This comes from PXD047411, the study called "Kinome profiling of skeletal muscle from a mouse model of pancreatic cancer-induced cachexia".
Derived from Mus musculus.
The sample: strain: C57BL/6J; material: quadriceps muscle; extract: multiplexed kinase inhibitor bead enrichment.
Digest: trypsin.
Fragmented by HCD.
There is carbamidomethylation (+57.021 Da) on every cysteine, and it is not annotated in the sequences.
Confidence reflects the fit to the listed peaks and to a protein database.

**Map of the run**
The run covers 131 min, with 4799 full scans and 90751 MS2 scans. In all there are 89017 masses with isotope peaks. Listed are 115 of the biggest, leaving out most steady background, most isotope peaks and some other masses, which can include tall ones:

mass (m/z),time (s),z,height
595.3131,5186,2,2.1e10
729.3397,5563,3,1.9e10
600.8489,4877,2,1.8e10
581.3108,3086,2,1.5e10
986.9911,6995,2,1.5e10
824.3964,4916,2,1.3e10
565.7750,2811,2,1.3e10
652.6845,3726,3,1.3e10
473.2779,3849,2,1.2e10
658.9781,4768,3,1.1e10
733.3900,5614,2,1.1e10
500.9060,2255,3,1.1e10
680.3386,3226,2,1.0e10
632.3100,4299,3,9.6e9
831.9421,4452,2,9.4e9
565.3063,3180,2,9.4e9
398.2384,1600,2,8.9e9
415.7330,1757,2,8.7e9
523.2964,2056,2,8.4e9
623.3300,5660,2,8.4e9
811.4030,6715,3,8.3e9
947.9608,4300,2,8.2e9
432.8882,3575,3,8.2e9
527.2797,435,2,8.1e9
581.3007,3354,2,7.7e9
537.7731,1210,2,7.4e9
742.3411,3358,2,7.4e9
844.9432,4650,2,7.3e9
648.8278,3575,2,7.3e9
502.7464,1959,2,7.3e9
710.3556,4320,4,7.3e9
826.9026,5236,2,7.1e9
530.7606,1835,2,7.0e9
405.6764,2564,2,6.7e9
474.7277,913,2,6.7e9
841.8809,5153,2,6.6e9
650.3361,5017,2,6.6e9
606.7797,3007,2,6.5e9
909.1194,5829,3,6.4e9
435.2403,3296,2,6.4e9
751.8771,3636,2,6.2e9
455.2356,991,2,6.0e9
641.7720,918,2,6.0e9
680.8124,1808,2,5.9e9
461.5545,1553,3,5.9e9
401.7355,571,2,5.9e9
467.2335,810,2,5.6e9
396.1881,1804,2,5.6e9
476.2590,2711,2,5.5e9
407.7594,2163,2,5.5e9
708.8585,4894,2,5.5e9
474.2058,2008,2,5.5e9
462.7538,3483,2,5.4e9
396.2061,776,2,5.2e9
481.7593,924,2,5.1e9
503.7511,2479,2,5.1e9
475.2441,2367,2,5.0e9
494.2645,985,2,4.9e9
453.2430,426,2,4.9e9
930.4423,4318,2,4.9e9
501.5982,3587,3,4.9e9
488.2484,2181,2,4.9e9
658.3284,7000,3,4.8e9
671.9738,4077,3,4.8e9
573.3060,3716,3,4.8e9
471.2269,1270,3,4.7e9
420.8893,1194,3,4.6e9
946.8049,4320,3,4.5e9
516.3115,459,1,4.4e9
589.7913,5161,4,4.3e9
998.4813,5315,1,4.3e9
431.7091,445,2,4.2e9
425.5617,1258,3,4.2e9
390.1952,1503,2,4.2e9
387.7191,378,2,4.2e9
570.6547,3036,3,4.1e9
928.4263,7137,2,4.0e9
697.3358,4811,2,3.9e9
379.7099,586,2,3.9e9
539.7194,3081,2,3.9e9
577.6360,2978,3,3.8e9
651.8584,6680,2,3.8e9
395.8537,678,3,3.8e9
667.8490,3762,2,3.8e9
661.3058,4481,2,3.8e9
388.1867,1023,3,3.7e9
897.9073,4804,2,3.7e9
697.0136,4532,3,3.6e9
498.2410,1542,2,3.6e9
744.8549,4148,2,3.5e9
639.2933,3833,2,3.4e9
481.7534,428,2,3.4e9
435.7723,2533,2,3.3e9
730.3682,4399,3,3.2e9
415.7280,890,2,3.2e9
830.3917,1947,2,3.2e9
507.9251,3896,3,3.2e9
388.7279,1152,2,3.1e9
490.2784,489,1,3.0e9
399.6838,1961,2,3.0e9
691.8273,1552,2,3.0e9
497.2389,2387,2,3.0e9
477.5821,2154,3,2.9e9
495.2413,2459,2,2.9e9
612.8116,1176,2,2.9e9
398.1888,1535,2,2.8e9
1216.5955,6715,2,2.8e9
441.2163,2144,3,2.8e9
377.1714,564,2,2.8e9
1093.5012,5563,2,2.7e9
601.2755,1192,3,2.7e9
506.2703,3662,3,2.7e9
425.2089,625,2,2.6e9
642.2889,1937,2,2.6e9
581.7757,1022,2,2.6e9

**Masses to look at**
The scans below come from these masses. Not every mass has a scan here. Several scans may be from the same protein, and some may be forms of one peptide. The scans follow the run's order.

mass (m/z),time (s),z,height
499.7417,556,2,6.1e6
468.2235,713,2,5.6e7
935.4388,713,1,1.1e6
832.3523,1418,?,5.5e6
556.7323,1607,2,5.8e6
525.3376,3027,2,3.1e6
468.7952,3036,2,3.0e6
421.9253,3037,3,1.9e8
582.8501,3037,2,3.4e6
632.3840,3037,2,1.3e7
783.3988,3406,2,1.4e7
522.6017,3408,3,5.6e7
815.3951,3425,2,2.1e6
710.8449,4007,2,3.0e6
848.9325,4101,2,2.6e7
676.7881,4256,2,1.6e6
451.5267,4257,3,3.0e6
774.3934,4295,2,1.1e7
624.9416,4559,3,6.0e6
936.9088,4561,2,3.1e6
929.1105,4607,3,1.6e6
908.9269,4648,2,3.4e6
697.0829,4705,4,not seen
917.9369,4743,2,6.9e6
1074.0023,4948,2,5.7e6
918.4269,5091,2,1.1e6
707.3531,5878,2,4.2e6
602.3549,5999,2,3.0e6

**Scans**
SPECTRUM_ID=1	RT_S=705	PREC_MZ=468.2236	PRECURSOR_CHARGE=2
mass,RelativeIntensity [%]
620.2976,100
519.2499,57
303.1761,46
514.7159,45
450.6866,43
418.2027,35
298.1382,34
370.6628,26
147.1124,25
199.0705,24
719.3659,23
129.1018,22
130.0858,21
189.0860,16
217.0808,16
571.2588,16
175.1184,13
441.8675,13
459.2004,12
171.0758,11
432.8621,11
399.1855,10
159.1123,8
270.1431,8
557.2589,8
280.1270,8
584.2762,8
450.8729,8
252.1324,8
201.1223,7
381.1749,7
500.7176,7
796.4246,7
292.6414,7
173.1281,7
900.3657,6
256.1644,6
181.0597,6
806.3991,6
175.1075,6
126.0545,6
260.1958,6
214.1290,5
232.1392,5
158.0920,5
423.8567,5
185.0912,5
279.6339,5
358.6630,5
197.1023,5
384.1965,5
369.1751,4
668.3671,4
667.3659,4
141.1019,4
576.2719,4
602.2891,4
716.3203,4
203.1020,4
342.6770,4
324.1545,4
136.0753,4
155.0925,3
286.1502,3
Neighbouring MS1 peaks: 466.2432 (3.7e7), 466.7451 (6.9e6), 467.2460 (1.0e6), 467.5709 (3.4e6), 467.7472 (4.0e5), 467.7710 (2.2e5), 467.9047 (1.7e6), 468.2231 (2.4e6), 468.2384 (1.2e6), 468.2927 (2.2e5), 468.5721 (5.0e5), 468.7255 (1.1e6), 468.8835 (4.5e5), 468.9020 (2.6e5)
Assignment: ESVTTDAGR, confident, 99%
From: Titin (Ttn, A2ASS6)
Labelled peaks:
y1-NH3 158.09
VT-CO internal 173.13
TT-CO internal 175.11
y1 175.12
TT-H2O internal 185.09
a2 189.09
b2-H2O 199.07
VT internal 201.12
TT internal 203.10
y2-H2O 214.13
b2 217.08
y2 232.14
y3-NH3 286.15
b3-H2O 298.14
y3 303.18
b4-H2O 399.19
y4 418.20
y5 519.25
y6-H2O 602.29
y6 620.30
y7 719.37
y8 806.40

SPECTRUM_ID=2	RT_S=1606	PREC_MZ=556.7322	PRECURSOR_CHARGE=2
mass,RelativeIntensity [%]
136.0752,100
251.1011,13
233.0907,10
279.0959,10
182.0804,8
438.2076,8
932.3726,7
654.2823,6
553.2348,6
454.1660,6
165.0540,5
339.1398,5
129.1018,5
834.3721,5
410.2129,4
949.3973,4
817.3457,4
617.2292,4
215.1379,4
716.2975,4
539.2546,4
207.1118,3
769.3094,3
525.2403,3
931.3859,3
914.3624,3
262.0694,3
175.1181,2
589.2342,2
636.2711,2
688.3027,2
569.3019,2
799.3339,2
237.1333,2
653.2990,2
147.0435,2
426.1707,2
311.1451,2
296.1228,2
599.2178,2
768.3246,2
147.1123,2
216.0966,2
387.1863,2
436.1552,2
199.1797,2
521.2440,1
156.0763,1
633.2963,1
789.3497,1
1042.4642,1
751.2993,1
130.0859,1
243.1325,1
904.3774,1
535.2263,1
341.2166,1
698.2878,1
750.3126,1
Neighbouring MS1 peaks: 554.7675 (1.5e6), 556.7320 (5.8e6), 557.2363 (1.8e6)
Assignment: YDGGSHVTNY, confident, 99%
From: Titin (Ttn, A2ASS6)
Labelled peaks:
immonium Y 136.08
y1 182.08
TN internal 216.10
HV internal 237.13
a2 251.10
b2 279.10
y2 296.12
GGSH internal 339.14
a6 589.23
b6-H2O 599.22
b6 617.23
y5 633.30
a7 688.30
b7-H2O 698.29
b7 716.30
a8 789.35
b8-H2O 799.33
b8 817.35
y8 834.37
b9-NH3 914.36
b9 931.39
y9-NH3 932.37
y9 949.40

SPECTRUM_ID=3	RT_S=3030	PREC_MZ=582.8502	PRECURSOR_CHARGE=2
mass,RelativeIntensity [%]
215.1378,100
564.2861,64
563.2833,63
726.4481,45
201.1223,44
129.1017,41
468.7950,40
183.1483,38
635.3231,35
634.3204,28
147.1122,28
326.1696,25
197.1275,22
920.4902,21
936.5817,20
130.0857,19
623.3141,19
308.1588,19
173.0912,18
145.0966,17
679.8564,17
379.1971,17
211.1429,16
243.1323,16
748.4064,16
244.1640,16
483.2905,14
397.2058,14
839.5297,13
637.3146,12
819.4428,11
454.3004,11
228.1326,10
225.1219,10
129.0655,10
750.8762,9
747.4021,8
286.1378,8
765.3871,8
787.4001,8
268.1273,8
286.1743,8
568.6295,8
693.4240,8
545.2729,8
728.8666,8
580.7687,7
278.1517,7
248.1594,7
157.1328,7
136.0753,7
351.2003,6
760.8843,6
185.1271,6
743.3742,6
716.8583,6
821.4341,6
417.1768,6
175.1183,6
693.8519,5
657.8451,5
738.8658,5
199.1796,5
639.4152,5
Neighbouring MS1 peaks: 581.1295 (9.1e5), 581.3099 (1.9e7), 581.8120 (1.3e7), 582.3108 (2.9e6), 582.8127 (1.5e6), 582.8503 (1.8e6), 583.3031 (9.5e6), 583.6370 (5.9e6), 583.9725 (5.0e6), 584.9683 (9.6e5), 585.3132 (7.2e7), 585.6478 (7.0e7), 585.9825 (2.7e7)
Assignment: DIPISGKPLPK, confident, 99%
From: Titin (Ttn, A2ASS6)
Labelled peaks:
y1-H2O 129.10
y1-NH3 130.09
y1 147.11
a2 201.12
y2 244.16
b3-H2O 308.16
b3 326.17
y4 454.30
y9 2+ 468.80
PISGK internal 483.29
y6 639.42
y7 726.45
y8 839.53
y9 936.58

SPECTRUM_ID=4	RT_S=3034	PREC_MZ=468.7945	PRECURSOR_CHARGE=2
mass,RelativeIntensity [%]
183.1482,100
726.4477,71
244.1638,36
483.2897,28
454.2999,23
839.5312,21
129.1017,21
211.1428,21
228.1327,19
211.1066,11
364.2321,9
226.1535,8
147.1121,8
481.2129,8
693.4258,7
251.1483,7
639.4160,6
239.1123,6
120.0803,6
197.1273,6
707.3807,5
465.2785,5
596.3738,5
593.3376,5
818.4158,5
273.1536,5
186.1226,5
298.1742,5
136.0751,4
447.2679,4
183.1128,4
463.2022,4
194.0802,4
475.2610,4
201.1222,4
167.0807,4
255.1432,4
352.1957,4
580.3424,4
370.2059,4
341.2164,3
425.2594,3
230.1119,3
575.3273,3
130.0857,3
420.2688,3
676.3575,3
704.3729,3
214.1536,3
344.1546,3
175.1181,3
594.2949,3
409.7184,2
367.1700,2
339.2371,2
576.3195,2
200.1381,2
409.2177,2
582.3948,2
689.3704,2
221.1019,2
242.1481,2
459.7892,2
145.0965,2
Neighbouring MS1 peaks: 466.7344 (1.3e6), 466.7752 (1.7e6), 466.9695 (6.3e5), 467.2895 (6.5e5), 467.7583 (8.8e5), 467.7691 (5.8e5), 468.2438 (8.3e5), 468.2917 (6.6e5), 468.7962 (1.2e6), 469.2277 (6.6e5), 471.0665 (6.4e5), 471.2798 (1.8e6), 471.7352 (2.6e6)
Relative to scan 3, this peptide measures about 228.11 Da lighter. The two peak together, so the shorter may have broken off the longer in the ion source. Shared peaks include scan 3's y1, y2, y4, y6, y7 and y8.
Assignment: PISGKPLPK, confident, 99%
From: Titin (Ttn, A2ASS6)
Labelled peaks:
y1-H2O 129.10
y1-NH3 130.09
y1 147.11
IS-H2O internal 183.11
a2 183.15
GK internal 186.12
IS internal 201.12
b2 211.14
y2-H2O 226.15
b5 2+ 242.15
y2 244.16
SGK-H2O internal 255.14
SGK internal 273.15
b3 298.17
y3-H2O 339.24
SGKP internal 370.21
y8 2+ 420.27
y4 454.30
prec-H2O 2+ 459.79
b5-H2O 465.28
b5 483.29
b6 580.34
y5 582.39
y6 639.42
b7 693.43
y7 726.45
y8 839.53

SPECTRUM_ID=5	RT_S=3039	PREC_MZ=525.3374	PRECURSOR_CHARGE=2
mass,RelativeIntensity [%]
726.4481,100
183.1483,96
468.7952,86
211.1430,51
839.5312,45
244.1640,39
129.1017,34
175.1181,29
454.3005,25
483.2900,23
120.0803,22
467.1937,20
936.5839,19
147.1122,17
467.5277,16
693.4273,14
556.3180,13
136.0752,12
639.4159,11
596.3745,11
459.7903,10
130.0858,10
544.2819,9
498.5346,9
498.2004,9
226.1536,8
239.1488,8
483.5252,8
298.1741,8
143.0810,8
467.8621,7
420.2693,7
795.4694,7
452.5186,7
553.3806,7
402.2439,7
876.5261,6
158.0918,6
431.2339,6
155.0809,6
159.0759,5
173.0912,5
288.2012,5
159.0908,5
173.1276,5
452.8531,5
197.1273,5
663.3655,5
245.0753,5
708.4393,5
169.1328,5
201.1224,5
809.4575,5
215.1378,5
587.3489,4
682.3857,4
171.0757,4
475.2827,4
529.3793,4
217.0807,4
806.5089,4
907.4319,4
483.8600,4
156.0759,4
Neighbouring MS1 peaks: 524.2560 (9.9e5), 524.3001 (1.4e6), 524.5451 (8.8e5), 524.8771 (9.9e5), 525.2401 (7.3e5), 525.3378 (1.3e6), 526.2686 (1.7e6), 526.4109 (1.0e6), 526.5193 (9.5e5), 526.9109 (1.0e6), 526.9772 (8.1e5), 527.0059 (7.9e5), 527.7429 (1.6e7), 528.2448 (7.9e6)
Relative to scan 4, this peptide measures about 113.09 Da heavier. Shared peaks include that scan's y1, y2, y4, y6, y7, y8 and y8 2+. Moved by the same mass: scan 4's b5 to 596.37 (b6 here), b6 to 693.43 (b7 here), b7 to 806.51 (b8 here).
Assignment: IPISGKPLPK, confident, 99%
From: Titin (Ttn, A2ASS6)
Labelled peaks:
y1-H2O 129.10
y1-NH3 130.09
y1 147.11
IS-CO internal 173.13
a2 183.15
IS internal 201.12
b2 211.14
y2-H2O 226.15
y2 244.16
PIS internal 298.17
y8 2+ 420.27
y4 454.30
y9-H2O 2+ 459.79
y9 2+ 468.80
PISGK internal 483.29
b6 596.37
y6 639.42
b7 693.43
y7-H2O 708.44
y7 726.45
b8 806.51
y8 839.53
y9 936.58

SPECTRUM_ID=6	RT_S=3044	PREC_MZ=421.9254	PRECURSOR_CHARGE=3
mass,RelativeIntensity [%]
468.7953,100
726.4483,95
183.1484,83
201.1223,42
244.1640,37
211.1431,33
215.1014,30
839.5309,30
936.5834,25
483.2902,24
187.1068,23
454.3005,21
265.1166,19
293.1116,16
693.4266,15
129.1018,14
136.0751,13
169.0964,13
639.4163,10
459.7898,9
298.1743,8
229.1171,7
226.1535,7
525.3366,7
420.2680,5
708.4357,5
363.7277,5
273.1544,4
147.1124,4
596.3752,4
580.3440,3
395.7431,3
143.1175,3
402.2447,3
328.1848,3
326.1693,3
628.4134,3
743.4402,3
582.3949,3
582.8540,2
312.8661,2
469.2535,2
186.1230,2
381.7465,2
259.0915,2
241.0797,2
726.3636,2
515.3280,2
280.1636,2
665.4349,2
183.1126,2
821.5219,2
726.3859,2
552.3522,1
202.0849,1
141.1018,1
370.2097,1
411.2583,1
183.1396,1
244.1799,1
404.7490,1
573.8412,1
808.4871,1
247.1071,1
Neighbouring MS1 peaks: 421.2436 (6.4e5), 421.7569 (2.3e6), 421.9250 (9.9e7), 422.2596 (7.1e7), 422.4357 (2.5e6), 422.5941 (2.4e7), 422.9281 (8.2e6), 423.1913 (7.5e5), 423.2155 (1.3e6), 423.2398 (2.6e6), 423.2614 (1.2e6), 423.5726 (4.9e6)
Compared with scan 3, the neutral mass is about 99.07 Da heavier. The two peak together, so the shorter may have broken off the longer in the ion source. Recurring here: scan 3's y1, y2, y4, y6, y7, y8, y9 and y9 2+.
Assignment: VDIPISGKPLPK, confident, 99%
From: Titin (Ttn, A2ASS6)
Labelled peaks:
y1-H2O 129.10
y1 147.11
IS-H2O internal 183.11
IP-CO internal 183.15
GK internal 186.12
a2 187.11
IS internal 201.12
IP internal 211.14
b2 215.10
y2-H2O 226.15
DI internal 229.12
y2 244.16
SGK internal 273.15
PIS-H2O internal 280.16
PIS internal 298.17
y9 3+ 312.87
DIP internal 326.17
b3 328.18
y7 2+ 363.73
SGKP internal 370.21
IPIS internal 411.26
y8 2+ 420.27
y4 454.30
y9-H2O 2+ 459.79
y9 2+ 468.80
PISGK internal 483.29
y10 2+ 525.34
y11-H2O 2+ 573.84
PISGKP internal 580.34
y5 582.39
y11 2+ 582.85
y6 639.42
y7-H2O 708.44
y7 726.45
y8-H2O 821.52
y8 839.53
y9 936.58

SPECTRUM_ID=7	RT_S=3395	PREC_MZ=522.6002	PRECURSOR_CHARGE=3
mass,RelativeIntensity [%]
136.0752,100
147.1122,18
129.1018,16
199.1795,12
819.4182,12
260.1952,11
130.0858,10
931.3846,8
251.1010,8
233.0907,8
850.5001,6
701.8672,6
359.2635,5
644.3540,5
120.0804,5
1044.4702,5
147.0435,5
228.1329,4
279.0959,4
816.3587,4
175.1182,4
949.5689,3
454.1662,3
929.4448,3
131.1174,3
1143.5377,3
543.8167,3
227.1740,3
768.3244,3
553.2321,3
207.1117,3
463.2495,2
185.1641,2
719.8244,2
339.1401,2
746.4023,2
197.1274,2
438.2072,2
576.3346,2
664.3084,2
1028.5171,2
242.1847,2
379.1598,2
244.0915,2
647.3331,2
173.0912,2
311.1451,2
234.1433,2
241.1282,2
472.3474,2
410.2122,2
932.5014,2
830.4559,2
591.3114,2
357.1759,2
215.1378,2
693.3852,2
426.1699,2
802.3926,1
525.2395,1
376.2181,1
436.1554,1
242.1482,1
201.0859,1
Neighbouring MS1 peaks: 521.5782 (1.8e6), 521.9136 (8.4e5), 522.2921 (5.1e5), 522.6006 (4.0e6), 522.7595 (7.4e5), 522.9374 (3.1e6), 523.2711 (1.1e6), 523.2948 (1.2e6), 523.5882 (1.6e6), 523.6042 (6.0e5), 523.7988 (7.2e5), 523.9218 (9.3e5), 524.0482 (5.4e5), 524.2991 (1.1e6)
Assignment: YDGGSHVTNYIVLK, confident, 99%
From: Titin (Ttn, A2ASS6)
Labelled peaks:
y1-H2O 129.10
y1-NH3 130.09
immonium Y 136.08
y1 147.11
y2-H2O 242.18
a2 251.10
y2 260.20
b2 279.10
GGSH internal 339.14
y3 359.26
TNY internal 379.16
y4 472.35
y9 2+ 543.82
y12 2+ 644.35
y13 2+ 701.87
y7 850.50
b9 931.38
y8 949.57
Further peaks fit a co-eluting peptide: LINELSTQK/2 at m/z 523.30, with b2 227.17, y3 376.22, y4 463.25, y5 576.33, y7 819.42, y8 932.50

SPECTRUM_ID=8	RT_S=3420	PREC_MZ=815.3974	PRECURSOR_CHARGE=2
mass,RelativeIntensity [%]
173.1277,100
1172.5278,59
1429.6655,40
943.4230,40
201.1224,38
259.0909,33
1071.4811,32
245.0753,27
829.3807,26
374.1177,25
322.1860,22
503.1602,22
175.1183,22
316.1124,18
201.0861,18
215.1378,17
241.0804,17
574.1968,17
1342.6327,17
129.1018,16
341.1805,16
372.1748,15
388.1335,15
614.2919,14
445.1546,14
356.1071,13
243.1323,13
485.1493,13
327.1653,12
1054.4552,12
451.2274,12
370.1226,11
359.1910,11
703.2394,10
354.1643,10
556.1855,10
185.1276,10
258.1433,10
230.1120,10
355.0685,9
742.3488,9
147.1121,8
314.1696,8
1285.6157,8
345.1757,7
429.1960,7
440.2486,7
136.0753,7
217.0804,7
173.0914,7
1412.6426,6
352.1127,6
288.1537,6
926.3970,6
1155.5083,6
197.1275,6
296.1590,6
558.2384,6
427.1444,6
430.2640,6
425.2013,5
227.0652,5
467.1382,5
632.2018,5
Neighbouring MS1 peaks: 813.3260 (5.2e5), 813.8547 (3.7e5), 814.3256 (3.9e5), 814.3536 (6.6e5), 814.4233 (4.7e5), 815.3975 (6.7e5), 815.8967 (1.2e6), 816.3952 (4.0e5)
Assignment: TVSGLTQNSQYEFR, confident, 99%
From: Titin (Ttn, A2ASS6)
Labelled peaks:
immonium Y 136.08
a2 173.13
y1 175.12
LT-H2O internal 197.13
b2 201.12
LT internal 215.14
TQ internal 230.11
SGL internal 258.14
b3 288.15
y2 322.19
b4-H2O 327.17
b4 345.18
SGLT internal 359.19
b5-H2O 440.25
y3 451.23
y4 614.29
y5 742.35
y6 829.38
y7-NH3 926.40
y7 943.42
y8-NH3 1054.46
y8 1071.48
y9-NH3 1155.51
y9 1172.53
y10 1285.62
y11 1342.63
y12-NH3 1412.64
y12 1429.67

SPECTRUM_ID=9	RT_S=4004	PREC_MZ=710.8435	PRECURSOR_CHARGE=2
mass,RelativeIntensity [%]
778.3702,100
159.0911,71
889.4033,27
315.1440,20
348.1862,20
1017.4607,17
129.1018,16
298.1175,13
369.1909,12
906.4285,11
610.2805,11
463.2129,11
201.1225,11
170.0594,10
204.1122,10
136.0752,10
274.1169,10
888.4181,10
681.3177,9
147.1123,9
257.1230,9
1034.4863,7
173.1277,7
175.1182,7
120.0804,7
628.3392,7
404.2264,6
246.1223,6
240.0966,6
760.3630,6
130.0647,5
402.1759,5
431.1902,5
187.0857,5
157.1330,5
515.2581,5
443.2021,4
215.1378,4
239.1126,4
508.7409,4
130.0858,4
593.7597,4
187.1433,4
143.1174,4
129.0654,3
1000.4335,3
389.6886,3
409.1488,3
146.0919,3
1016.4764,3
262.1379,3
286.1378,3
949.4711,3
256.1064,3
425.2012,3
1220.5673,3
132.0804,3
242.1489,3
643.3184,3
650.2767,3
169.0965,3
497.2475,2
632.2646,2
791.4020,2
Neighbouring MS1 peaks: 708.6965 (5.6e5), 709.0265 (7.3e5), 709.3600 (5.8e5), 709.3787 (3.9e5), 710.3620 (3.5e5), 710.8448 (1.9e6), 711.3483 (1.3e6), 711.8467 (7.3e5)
Assignment: LSWQQPAFDGGSK, confident, 99%
From: Titin (Ttn, A2ASS6)
Labelled peaks:
immonium F 120.08
y1-H2O 129.10
y1-NH3 130.09
y1 147.11
immonium W 159.09
PA internal 169.10
a2 173.13
b2 201.12
SW-CO internal 246.12
SW-H2O internal 256.11
QQ internal 257.12
SW internal 274.12
WQ internal 315.14
y4 348.19
b3-H2O 369.19
y8 2+ 389.69
SWQ internal 402.18
PAFD internal 431.19
WQQ internal 443.20
y5 463.21
b4-H2O 497.25
y10-H2O 2+ 508.74
b4 515.26
y6 610.28
b5 643.32
y7 681.32
y8-H2O 760.36
y8 778.37
y9-H2O 888.42
y9-NH3 889.40
y9 906.43
y10-H2O 1016.48
y10-NH3 1017.46
y10 1034.49
y11 1220.57

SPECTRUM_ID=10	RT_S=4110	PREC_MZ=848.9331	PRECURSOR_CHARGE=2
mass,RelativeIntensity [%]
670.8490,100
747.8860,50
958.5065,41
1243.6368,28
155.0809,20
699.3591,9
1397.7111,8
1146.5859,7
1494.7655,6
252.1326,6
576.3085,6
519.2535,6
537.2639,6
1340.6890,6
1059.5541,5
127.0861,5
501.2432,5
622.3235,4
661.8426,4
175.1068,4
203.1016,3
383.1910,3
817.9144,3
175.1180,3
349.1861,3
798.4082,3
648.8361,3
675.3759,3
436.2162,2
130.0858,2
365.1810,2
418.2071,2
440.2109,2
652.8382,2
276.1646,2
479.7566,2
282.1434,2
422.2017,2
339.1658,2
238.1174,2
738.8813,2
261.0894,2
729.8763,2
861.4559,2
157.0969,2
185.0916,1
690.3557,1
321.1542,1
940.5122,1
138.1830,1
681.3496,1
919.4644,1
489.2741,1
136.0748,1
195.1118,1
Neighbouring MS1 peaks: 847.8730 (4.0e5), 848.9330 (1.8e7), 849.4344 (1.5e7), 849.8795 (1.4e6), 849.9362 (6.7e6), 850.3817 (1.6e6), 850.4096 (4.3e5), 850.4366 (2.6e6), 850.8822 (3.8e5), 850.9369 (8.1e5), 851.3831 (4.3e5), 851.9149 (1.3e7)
Assignment: TTPGPPSTPWVSNVTR, confident, 99%
From: Titin (Ttn, A2ASS6)
Labelled peaks:
PG-CO internal 127.09
PG internal 155.08
a2 175.11
y1 175.12
b2-H2O 185.09
PP internal 195.11
b2 203.10
PGP internal 252.13
y2 276.16
b3-H2O 282.14
b4-H2O 339.17
PGPP internal 349.19
PPST internal 383.19
b5-H2O 436.22
y8 2+ 479.76
y4 489.27
PGPPST internal 537.26
y5 576.31
y11 2+ 622.32
y12-H2O 2+ 661.84
y12 2+ 670.85
y6 675.38
y13-H2O 2+ 690.36
y13 2+ 699.36
y14-H2O 2+ 738.88
y14 2+ 747.89
y15 2+ 798.41
y7 861.46
y8 958.51
y9 1059.55
y10 1146.59
y11 1243.64
y12 1340.69
y13 1397.71
y14 1494.77

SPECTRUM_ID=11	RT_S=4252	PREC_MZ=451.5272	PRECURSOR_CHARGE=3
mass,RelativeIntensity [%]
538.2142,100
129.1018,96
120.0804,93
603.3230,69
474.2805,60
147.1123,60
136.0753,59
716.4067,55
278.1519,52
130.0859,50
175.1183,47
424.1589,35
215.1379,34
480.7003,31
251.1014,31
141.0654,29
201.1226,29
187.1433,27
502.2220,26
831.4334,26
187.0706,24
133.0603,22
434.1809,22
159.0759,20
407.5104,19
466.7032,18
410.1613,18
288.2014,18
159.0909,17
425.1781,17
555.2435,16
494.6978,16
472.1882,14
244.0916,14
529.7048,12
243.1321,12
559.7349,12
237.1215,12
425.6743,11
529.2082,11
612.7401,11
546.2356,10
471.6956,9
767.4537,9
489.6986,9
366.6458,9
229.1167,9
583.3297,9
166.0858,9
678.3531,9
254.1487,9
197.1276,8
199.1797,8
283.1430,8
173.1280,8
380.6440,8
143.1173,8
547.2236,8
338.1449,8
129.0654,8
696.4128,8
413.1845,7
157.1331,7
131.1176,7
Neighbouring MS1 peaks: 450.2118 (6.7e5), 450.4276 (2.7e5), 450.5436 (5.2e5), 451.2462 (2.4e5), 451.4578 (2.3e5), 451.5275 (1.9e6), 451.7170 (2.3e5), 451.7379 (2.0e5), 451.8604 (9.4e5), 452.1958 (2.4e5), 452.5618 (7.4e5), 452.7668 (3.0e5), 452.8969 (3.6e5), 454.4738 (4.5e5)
Assignment: no confident match

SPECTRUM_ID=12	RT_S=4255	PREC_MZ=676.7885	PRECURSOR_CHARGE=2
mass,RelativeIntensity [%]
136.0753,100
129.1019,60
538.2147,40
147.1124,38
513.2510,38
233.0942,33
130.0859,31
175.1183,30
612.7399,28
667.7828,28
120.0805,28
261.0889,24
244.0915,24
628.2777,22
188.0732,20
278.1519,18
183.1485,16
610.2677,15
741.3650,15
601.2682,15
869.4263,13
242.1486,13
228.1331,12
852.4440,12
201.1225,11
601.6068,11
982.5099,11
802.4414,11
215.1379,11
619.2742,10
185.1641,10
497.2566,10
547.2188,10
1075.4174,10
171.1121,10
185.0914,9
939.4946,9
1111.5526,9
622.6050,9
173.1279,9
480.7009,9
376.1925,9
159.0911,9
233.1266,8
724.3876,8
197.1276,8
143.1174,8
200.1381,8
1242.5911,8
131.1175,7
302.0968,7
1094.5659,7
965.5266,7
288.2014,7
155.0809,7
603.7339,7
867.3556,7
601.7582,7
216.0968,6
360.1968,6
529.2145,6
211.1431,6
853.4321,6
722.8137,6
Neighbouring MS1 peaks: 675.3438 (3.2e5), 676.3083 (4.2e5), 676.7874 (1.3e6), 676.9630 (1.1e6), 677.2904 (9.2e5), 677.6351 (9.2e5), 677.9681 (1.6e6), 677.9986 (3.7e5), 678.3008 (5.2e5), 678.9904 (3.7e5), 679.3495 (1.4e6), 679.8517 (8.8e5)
Assignment: DQLEPPEIDMK plus a calcium ion in place of two protons (+37.947 Da), site not determined, unlikely, 30%
From: Titin (Ttn, A2ASS6), if the peptide is right
Labelled peaks:
y1-H2O 129.10
y1-NH3 130.09
y1 147.11
a2 216.10
b2 244.09
y2 278.15
y10-H2O 2+ 610.27
y10 2+ 619.27
prec-H2O 2+ 667.78
b9 1075.42

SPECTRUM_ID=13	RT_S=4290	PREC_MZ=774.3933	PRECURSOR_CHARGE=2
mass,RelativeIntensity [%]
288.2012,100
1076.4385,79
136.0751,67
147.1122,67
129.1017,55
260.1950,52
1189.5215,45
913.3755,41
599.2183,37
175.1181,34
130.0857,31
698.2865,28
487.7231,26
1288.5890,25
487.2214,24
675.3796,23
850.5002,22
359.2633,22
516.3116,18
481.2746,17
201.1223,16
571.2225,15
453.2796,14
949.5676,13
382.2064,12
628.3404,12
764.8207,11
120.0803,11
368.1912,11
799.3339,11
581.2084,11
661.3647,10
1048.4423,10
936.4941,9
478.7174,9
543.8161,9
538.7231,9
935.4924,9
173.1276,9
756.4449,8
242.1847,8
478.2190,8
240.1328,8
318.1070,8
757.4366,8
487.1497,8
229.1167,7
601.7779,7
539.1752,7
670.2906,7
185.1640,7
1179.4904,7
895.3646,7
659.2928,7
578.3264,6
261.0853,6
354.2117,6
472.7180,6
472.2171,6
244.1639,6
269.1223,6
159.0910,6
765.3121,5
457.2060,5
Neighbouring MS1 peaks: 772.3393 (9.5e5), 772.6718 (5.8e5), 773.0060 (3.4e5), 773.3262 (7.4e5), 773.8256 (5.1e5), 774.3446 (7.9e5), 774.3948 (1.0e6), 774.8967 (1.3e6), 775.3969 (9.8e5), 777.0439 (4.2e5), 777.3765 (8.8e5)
Relative to scan 7, this peptide measures about 18.01 Da lighter. The peaks in common include scan 7's y1, y2, y3, y7, y8 and y9 2+. Shifted by that mass: that scan's b2 to 261.09, b9 to 913.38.
Assignment: YD[Dehydrated]GGSHVTNYIVLK, likely, 80%; or YDGGS[Dehydrated]HVTNYIVLK, unlikely, 10%
Same sequence; the site is what is uncertain.
From: Titin (Ttn, A2ASS6)
Labelled peaks under the best match:
y1-H2O 129.10
y1-NH3 130.09
immonium Y 136.08
y1 147.11
VT-CO internal 173.13
VT internal 201.12
y2-H2O 242.18
y2 260.20
b2 261.09
b3 318.11
y3 359.26
b10 2+ 538.72
y9 2+ 543.82
a6 571.22
y10-H2O 2+ 578.33
b6-H2O 581.21
b6 599.22
a7 670.29
b7 698.29
b8 799.33
y7 850.50
b9-H2O 895.36
b9 913.38
y8 949.57
a10 1048.44
b10 1076.44
b11 1189.52
b12 1288.59

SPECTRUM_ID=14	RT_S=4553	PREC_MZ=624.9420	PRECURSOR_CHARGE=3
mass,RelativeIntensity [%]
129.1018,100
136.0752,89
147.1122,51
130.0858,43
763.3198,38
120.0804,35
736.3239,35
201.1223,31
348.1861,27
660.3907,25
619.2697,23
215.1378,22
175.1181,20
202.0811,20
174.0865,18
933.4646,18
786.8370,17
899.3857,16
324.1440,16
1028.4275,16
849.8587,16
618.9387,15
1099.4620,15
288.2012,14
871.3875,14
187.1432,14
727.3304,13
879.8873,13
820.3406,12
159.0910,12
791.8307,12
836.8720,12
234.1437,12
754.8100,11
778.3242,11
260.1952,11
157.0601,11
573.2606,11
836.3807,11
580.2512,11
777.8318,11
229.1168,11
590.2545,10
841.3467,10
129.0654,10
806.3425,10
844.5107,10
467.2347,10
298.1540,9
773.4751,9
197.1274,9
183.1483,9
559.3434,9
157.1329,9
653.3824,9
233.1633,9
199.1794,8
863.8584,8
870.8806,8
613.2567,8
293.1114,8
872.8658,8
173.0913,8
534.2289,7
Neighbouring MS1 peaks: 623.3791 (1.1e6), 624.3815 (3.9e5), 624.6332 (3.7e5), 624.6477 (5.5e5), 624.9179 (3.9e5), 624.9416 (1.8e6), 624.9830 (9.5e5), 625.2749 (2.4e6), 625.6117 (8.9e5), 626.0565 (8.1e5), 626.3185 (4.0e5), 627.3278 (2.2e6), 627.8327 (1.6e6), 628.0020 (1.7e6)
Assignment: NSVNLSWQQPAFDGGSK with a calcium ion in place of two protons (+37.947 Da); the site is not settled, possible, 40%
From: Titin (Ttn, A2ASS6), if the peptide is right
Labelled peaks:
immonium F 120.08
y1-H2O 129.10
y1-NH3 130.09
y1 147.11
immonium W 159.09
a2 174.09
b2 202.08
y2 234.14
y4 348.19
prec-H2O 3+ 618.94
prec-NH3 3+ 619.27
y14-H2O 2+ 777.83
y14-NH3 2+ 778.32
y14 2+ 786.84
y16-H2O 2+ 870.88
y16-H2O 2+ isotope 871.39
y16 2+ 879.89

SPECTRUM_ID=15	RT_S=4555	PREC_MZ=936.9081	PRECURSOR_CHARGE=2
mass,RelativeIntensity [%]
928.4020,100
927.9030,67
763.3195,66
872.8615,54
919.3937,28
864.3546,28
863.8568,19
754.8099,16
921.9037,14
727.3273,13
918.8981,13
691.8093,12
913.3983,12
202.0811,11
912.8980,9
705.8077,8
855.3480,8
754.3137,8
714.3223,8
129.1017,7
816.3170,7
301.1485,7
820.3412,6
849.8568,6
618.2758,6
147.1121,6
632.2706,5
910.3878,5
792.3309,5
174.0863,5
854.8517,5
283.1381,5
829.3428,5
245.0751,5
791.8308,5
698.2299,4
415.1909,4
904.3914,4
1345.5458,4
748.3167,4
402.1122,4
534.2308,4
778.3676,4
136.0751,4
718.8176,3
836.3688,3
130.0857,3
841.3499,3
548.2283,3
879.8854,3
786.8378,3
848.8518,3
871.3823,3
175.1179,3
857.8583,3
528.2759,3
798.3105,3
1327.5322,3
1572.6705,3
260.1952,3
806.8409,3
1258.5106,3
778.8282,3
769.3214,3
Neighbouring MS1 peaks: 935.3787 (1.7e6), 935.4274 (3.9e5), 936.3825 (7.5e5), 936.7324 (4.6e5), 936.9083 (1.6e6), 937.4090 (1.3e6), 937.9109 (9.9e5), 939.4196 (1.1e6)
Assignment: NSVNLSWQQPAFDGGSK and a calcium ion in place of two protons (+37.947 Da), position not fixed by the fragments, likely, 75%
From: Titin (Ttn, A2ASS6), if the peptide is right
Labelled peaks:
y1-H2O 129.10
y1-NH3 130.09
y1 147.11
a2 174.09
b2 202.08
b3-H2O 283.14
b3 301.15
b4 415.19
b5 528.28
y14 2+ 786.84
y8-H2O 798.31
y8 816.32
y15 2+ 836.37
y16-NH3 2+ 871.38
y16 2+ 879.89
prec-H2O 2+ 927.90
prec-NH3 2+ 928.40
y11 1258.51
y12-H2O 1327.53
y12 1345.55
y14 1572.67

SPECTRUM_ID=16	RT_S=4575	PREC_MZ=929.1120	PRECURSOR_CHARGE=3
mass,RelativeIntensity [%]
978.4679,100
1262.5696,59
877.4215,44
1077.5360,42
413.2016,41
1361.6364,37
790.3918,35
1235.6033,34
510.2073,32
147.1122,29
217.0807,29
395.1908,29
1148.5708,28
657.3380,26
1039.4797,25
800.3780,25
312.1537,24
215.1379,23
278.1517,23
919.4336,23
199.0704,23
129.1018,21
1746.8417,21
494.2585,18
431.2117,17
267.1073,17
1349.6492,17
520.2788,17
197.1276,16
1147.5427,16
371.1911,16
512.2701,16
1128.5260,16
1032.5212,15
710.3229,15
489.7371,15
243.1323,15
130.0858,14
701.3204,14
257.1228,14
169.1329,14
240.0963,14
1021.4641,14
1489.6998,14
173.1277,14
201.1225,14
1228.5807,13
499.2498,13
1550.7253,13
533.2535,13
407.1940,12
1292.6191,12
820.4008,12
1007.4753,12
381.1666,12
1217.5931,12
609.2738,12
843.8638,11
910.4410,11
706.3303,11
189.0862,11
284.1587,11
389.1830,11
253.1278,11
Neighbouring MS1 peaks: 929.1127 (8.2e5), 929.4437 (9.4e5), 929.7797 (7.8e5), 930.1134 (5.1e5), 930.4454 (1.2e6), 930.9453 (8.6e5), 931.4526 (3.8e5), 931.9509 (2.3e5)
Assignment: ESITVGWHEPVSNGGSAVTGYHLEMK, confident, 99%
From: Titin (Ttn, A2ASS6)
Labelled peaks:
y1-H2O 129.10
y1-NH3 130.09
y1 147.11
PV-CO internal 169.13
SI-CO internal 173.13
a2 189.09
PV internal 197.13
b2-H2O 199.07
SI internal 201.12
IT internal 215.14
b2 217.08
LE internal 243.13
HE internal 267.11
y2 278.15
PVS internal 284.16
b3-H2O 312.15
GWH internal 381.17
y3-H2O 389.18
y3 407.19
b4-H2O 413.20
b4 431.21
y8 2+ 489.74
GWHE internal 510.21
b5-H2O 512.27
y4 520.28
y5 657.34
b13-NH3 2+ 710.32
y6 820.40
y7 877.42
b8 910.44
y8 978.47
b9-H2O 1021.46
b9 1039.48
y9 1077.54
y21 2+ 1128.53
y10 1148.57
b11-H2O 1217.59
y23 2+ 1228.58
b11 1235.60
y12 1292.62
y13 1349.65
b15 1550.73
y17 1746.84

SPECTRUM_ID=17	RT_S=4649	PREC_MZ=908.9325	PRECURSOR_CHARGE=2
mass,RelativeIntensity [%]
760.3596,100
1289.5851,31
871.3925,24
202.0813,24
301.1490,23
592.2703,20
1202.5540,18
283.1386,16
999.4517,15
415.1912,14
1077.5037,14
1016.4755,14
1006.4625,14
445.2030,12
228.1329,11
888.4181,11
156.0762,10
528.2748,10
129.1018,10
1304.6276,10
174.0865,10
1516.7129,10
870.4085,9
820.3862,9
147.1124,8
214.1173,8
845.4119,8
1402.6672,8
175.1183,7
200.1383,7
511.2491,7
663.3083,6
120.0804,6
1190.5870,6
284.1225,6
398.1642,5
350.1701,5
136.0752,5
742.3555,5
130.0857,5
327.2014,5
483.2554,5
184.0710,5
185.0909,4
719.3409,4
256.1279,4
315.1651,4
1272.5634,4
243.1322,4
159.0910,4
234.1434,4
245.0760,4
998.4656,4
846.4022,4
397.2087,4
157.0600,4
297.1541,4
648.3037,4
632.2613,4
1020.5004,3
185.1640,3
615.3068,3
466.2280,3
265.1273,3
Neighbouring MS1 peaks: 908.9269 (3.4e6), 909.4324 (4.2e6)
Assignment: NSVNLSWQQPAFD[Dehydrated]GGSK, likely, 80%
From: Titin (Ttn, A2ASS6), if the peptide is right
Labelled peaks:
immonium F 120.08
y1-H2O 129.10
y1-NH3 130.09
y1 147.11
immonium W 159.09
a2 174.09
b2-H2O 184.07
NL-CO internal 200.14
b2 202.08
VN internal 214.12
NL internal 228.13
y2 234.14
b3-H2O 283.14
b3-NH3 284.12
QPA internal 297.15
b3 301.15
NLS internal 315.17
VNL internal 327.20
b4-NH3 398.16
b4 415.19
y5 445.20
b5-NH3 511.25
b5 528.27
y6 592.27
b6 615.31
y7 663.31
y8-H2O 742.36
y8 760.36
y9-H2O 870.41
y9-NH3 871.39
y9 888.42
y10-H2O 998.47
y10-NH3 999.45
y10 1016.48
y11 1202.55
y12-NH3 1272.56
y12 1289.59
y13 1402.67
y14 1516.71

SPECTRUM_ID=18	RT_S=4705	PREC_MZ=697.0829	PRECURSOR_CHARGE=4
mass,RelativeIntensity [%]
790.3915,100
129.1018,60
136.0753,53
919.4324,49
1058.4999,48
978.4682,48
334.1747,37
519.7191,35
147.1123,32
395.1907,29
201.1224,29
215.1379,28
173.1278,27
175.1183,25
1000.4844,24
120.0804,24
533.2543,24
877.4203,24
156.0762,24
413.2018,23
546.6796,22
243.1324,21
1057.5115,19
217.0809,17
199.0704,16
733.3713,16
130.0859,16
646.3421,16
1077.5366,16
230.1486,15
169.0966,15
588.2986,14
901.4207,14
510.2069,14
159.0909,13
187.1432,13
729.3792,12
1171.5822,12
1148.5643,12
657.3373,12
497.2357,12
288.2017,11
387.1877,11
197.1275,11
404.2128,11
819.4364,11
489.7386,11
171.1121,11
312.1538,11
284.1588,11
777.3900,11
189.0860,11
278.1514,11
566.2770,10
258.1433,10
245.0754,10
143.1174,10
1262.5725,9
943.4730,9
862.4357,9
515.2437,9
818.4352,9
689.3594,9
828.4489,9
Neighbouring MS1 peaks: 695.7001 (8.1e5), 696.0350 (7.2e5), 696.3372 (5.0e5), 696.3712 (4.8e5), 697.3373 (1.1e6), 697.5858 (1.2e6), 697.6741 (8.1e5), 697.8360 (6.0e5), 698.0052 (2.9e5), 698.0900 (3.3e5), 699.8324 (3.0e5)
Same neutral mass as scan 16, in a different charge state, but 2 min later. Shared peaks include scan 16's y1, y2, y5, y7, y8, y8 2+, y9 and y10.
Assignment: ESITVGWHEPVSNGGSAVTGYHLEMK, probable, 90%
From: Titin (Ttn, A2ASS6)
Labelled peaks:
y1-H2O 129.10
y1-NH3 130.09
immonium Y 136.08
y1 147.11
immonium W 159.09
a2 189.09
b2-H2O 199.07
b2 217.08
TVG internal 258.14
y2 278.15
PVS internal 284.16
b3-H2O 312.15
b4-H2O 413.20
y8 2+ 489.74
GWHE internal 510.21
y10-NH3 2+ 566.28
y5 657.34
y7 877.42
y8 978.47
y9 1077.54
y10 1148.56

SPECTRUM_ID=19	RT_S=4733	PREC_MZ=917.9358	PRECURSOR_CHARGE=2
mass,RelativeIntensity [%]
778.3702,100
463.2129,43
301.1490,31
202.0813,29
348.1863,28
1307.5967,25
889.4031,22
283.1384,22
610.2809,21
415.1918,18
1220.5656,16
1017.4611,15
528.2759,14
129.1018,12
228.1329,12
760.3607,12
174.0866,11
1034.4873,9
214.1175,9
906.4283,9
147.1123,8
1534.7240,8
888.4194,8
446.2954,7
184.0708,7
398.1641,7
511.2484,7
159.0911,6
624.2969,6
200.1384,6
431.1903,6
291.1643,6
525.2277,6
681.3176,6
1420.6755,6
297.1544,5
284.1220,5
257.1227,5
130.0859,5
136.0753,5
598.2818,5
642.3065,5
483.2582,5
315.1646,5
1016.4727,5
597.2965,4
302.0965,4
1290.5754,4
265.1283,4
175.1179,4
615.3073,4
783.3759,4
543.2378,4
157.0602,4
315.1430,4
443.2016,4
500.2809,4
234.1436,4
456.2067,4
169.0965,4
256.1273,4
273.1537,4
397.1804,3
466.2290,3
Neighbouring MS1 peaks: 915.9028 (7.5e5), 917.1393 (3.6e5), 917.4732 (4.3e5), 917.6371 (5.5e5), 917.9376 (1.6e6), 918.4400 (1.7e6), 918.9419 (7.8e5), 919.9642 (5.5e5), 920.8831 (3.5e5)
Compared with scan 9, this peptide measures about 414.18 Da heavier. Shared peaks include scan 9's y4, y5, y6, y7, y8, y9, y10 and y11. Moved by the same mass: scan 9's b2 to 615.31 (b6 here).
Assignment: NSVNLSWQQPAFDGGSK, confident, 99%
From: Titin (Ttn, A2ASS6)
Labelled peaks:
y1-H2O 129.10
y1-NH3 130.09
y1 147.11
immonium W 159.09
PA internal 169.10
a2 174.09
b2-H2O 184.07
NL-CO internal 200.14
b2 202.08
VN internal 214.12
NL internal 228.13
y2 234.14
QQ internal 257.12
a3 273.15
b3-H2O 283.14
b3-NH3 284.12
y3 291.16
QPA internal 297.15
b3 301.15
WQ internal 315.14
NLS internal 315.16
y4 348.19
b4-H2O 397.18
b4-NH3 398.16
b4 415.19
PAFD internal 431.19
WQQ internal 443.20
y5 463.21
a5 500.28
b5-NH3 511.25
b5 528.28
b6-H2O 597.30
b6-NH3 598.28
y6 610.28
b6 615.31
y7 681.32
y8-H2O 760.36
y8 778.37
b7-H2O 783.38
y9-H2O 888.42
y9-NH3 889.40
y9 906.43
y10-H2O 1016.47
y10-NH3 1017.46
y10 1034.49
y11 1220.57
y12-NH3 1290.58
y12 1307.60
y13 1420.68
y14 1534.72

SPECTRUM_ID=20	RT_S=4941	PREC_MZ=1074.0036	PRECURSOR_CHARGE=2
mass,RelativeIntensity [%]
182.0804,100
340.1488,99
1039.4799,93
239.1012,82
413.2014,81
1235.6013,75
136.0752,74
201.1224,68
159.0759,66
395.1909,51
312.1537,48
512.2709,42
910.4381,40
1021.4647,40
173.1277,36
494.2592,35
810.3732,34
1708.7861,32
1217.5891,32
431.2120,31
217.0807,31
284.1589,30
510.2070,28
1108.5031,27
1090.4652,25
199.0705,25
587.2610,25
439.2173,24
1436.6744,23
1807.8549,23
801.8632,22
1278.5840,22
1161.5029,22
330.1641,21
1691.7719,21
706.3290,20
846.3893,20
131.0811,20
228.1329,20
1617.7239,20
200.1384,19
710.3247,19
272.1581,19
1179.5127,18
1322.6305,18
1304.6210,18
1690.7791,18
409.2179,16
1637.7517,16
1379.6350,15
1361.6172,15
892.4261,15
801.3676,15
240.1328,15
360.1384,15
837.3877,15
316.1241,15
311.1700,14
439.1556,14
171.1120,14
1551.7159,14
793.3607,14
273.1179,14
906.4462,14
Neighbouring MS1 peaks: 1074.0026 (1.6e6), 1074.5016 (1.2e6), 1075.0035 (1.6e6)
Compared with scan 18, the neutral mass is about 638.31 Da lighter. Shared peaks include scan 18's b2. Shifted by that mass: that scan's y8 to 340.15 (y3 here), y9 to 439.22 (y4 here).
Assignment: ESITVGWHEPVSNGGSAVTGY, confident, 99%
From: Titin (Ttn, A2ASS6)
Labelled peaks:
SA-CO internal 131.08
immonium Y 136.08
SA internal 159.08
AV internal 171.11
SI-CO internal 173.13
y1 182.08
b2-H2O 199.07
SI internal 201.12
b2 217.08
y2 239.10
AVT internal 272.16
GGSA internal 273.12
PVS internal 284.16
b3-H2O 312.15
SNGG internal 316.12
b3 330.16
y3 340.15
b4-H2O 413.20
b4 431.21
y4 439.22
GWHE internal 510.21
b5-H2O 512.27
b13-NH3 2+ 710.32
b16-H2O 2+ 810.37
b17-NH3 2+ 846.39
b8-H2O 892.43
b8 910.44
b9-H2O 1021.46
b9 1039.48
b11-H2O 1217.59
b11 1235.60
b12-H2O 1304.62
b12 1322.63
b13 1436.67
y16 1617.72
b16 1637.75
b17-H2O 1690.78
b17-NH3 1691.77
b17 1708.79
b18 1807.85

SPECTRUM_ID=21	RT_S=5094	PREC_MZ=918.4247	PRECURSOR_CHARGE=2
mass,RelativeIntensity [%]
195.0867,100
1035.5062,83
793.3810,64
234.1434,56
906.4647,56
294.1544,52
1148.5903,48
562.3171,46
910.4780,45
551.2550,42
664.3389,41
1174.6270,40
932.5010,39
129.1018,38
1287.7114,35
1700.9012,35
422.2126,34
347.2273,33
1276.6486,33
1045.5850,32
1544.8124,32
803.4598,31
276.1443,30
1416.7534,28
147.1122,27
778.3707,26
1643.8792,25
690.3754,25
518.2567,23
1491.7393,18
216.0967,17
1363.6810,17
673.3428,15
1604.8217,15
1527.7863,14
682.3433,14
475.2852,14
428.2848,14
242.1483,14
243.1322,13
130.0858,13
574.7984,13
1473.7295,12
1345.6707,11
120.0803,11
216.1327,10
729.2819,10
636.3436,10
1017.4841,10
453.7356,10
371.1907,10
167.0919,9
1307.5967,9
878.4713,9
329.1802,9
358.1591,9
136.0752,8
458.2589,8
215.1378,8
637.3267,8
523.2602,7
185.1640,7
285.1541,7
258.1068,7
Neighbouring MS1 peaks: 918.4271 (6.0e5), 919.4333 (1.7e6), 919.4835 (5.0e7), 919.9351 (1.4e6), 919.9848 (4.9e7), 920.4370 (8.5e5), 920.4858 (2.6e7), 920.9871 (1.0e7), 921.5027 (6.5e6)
Assignment: NSVN[Deamidated]LSWQQPAFDGGSK, unlikely, 15%; or N[Deamidated]SVNLSWQQPAFDGGSK, unlikely, 10%
Same sequence; the site is what is uncertain.
From: Titin (Ttn, A2ASS6), if the peptide is right
Labelled peaks under the best match:
immonium F 120.08
y1-H2O 129.10
y1-NH3 130.09
y1 147.11
y2-H2O 216.13
y2 234.14
y8 778.37
y12 1307.60

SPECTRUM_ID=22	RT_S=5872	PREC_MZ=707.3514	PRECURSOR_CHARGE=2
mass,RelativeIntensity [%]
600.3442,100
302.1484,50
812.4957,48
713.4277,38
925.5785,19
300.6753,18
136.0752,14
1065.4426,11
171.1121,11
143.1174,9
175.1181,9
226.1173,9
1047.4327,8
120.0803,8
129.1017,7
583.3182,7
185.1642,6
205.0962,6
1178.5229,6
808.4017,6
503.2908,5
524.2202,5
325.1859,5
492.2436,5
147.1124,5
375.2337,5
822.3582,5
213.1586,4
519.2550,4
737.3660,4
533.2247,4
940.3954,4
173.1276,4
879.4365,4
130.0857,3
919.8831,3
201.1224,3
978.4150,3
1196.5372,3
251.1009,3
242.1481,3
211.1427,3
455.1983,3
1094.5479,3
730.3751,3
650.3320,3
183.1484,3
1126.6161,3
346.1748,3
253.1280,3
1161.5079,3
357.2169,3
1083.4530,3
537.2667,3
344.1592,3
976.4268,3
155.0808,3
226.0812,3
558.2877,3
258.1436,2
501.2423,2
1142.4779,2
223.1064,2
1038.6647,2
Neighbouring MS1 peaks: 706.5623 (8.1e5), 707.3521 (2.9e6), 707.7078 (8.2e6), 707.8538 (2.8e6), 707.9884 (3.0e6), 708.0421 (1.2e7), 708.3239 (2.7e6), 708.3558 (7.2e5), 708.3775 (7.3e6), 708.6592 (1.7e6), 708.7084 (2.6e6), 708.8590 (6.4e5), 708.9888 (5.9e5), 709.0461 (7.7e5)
Assignment: LPYTTPGPPSTPW, possible, 45%
From: Titin (Ttn, A2ASS6), if the peptide is right
Labelled peaks:
immonium Y 136.08
a2 183.15
y1 205.10
b2 211.14
y2 302.15
b5-H2O 558.29
b7 730.38
b11-H2O 1094.55

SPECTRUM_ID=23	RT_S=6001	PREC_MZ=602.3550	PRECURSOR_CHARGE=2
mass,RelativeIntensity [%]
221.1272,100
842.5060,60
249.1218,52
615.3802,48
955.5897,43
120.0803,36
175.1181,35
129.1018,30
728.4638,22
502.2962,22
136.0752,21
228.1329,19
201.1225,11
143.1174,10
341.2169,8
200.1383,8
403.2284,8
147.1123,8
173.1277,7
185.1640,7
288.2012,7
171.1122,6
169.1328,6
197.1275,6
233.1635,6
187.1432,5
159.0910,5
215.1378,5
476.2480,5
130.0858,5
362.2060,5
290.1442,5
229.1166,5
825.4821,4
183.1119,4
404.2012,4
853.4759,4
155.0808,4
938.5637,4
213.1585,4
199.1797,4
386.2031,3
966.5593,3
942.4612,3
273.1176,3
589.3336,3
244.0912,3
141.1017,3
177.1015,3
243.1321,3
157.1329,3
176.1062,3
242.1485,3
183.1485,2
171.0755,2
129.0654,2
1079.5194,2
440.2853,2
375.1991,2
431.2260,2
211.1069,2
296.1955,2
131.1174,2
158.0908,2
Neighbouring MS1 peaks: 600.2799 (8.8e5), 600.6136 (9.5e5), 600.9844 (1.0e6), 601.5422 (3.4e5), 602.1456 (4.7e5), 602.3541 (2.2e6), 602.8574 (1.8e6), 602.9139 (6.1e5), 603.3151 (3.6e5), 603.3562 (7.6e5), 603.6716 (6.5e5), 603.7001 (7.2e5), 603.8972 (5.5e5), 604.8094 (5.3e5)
Assignment: TFINIIVLDR, confident, 99%
From: Titin (Ttn, A2ASS6)
Labelled peaks:
immonium F 120.08
y1-NH3 158.09
y1 175.12
IV-CO internal 185.16
IN-CO internal 200.14
LD-CO internal 201.12
IV internal 213.16
a2 221.13
IN internal 228.13
LD internal 229.12
b2 249.12
y2-NH3 273.12
y2 290.14
INI internal 341.22
b3 362.21
FIN internal 375.20
y3-NH3 386.20
y3 403.23
NIIV internal 440.29
b4 476.25
y4 502.30
b5 589.33
y5 615.38
y6 728.46
y7-NH3 825.48
y7 842.51
y8-NH3 938.56
y8 955.59

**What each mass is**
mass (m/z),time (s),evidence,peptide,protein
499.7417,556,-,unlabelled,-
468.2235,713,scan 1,ESVTTDAGR,Ttn
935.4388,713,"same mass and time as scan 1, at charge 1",ESVTTDAGR,Ttn
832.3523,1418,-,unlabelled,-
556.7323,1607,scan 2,YDGGSHVTNY,Ttn
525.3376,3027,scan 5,IPISGKPLPK,Ttn
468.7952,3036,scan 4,PISGKPLPK,Ttn
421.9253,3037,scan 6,VDIPISGKPLPK,Ttn
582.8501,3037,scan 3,DIPISGKPLPK,Ttn
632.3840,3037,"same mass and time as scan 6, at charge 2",VDIPISGKPLPK,Ttn
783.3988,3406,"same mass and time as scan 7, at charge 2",YDGGSHVTNYIVLK,Ttn
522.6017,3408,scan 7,YDGGSHVTNYIVLK,Ttn
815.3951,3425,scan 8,TVSGLTQNSQYEFR,Ttn
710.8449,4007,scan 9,LSWQQPAFDGGSK,Ttn
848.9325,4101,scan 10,TTPGPPSTPWVSNVTR,Ttn
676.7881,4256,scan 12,"DQLEPPEIDMK plus a calcium ion in place of two protons (+37.947 Da), site not determined (only a guess)","Ttn, if the peptide is right"
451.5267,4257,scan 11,unlabelled,-
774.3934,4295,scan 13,YD[Dehydrated]GGSHVTNYIVLK (site uncertain),Ttn
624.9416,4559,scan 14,NSVNLSWQQPAFDGGSK with a calcium ion in place of two protons (+37.947 Da); the site is not settled (only a guess),"Ttn, if the peptide is right"
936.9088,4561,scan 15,"NSVNLSWQQPAFDGGSK plus a calcium ion in place of two protons (+37.947 Da), site not determined (uncertain)","Ttn, if the peptide is right"
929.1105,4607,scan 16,ESITVGWHEPVSNGGSAVTGYHLEMK,Ttn
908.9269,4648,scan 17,NSVNLSWQQPAFD[Dehydrated]GGSK (uncertain),"Ttn, if the peptide is right"
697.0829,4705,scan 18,ESITVGWHEPVSNGGSAVTGYHLEMK,Ttn
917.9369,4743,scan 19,NSVNLSWQQPAFDGGSK,Ttn
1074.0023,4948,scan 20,ESITVGWHEPVSNGGSAVTGY,Ttn
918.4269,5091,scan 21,NSVN[Deamidated]LSWQQPAFDGGSK (only a guess),"Ttn, if the peptide is right"
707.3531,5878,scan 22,LPYTTPGPPSTPW (only a guess),"Ttn, if the peptide is right"
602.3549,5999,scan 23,TFINIIVLDR,Ttn

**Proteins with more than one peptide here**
- Scans 1, 2, 3, 4, 5, 6, 7, 8, 9, 10, 13, 16, 18, 19, 20 and 23: 14 peptides of Titin (Ttn, A2ASS6). These scans cover residues 28285-28296, 28327-28335, 28349-28358, 28385-28398, 28457-28498, 28571-28587 and 28617-28630 of its 35213 residues. Scans 12, 14, 15, 17, 21 and 22 may belong here too.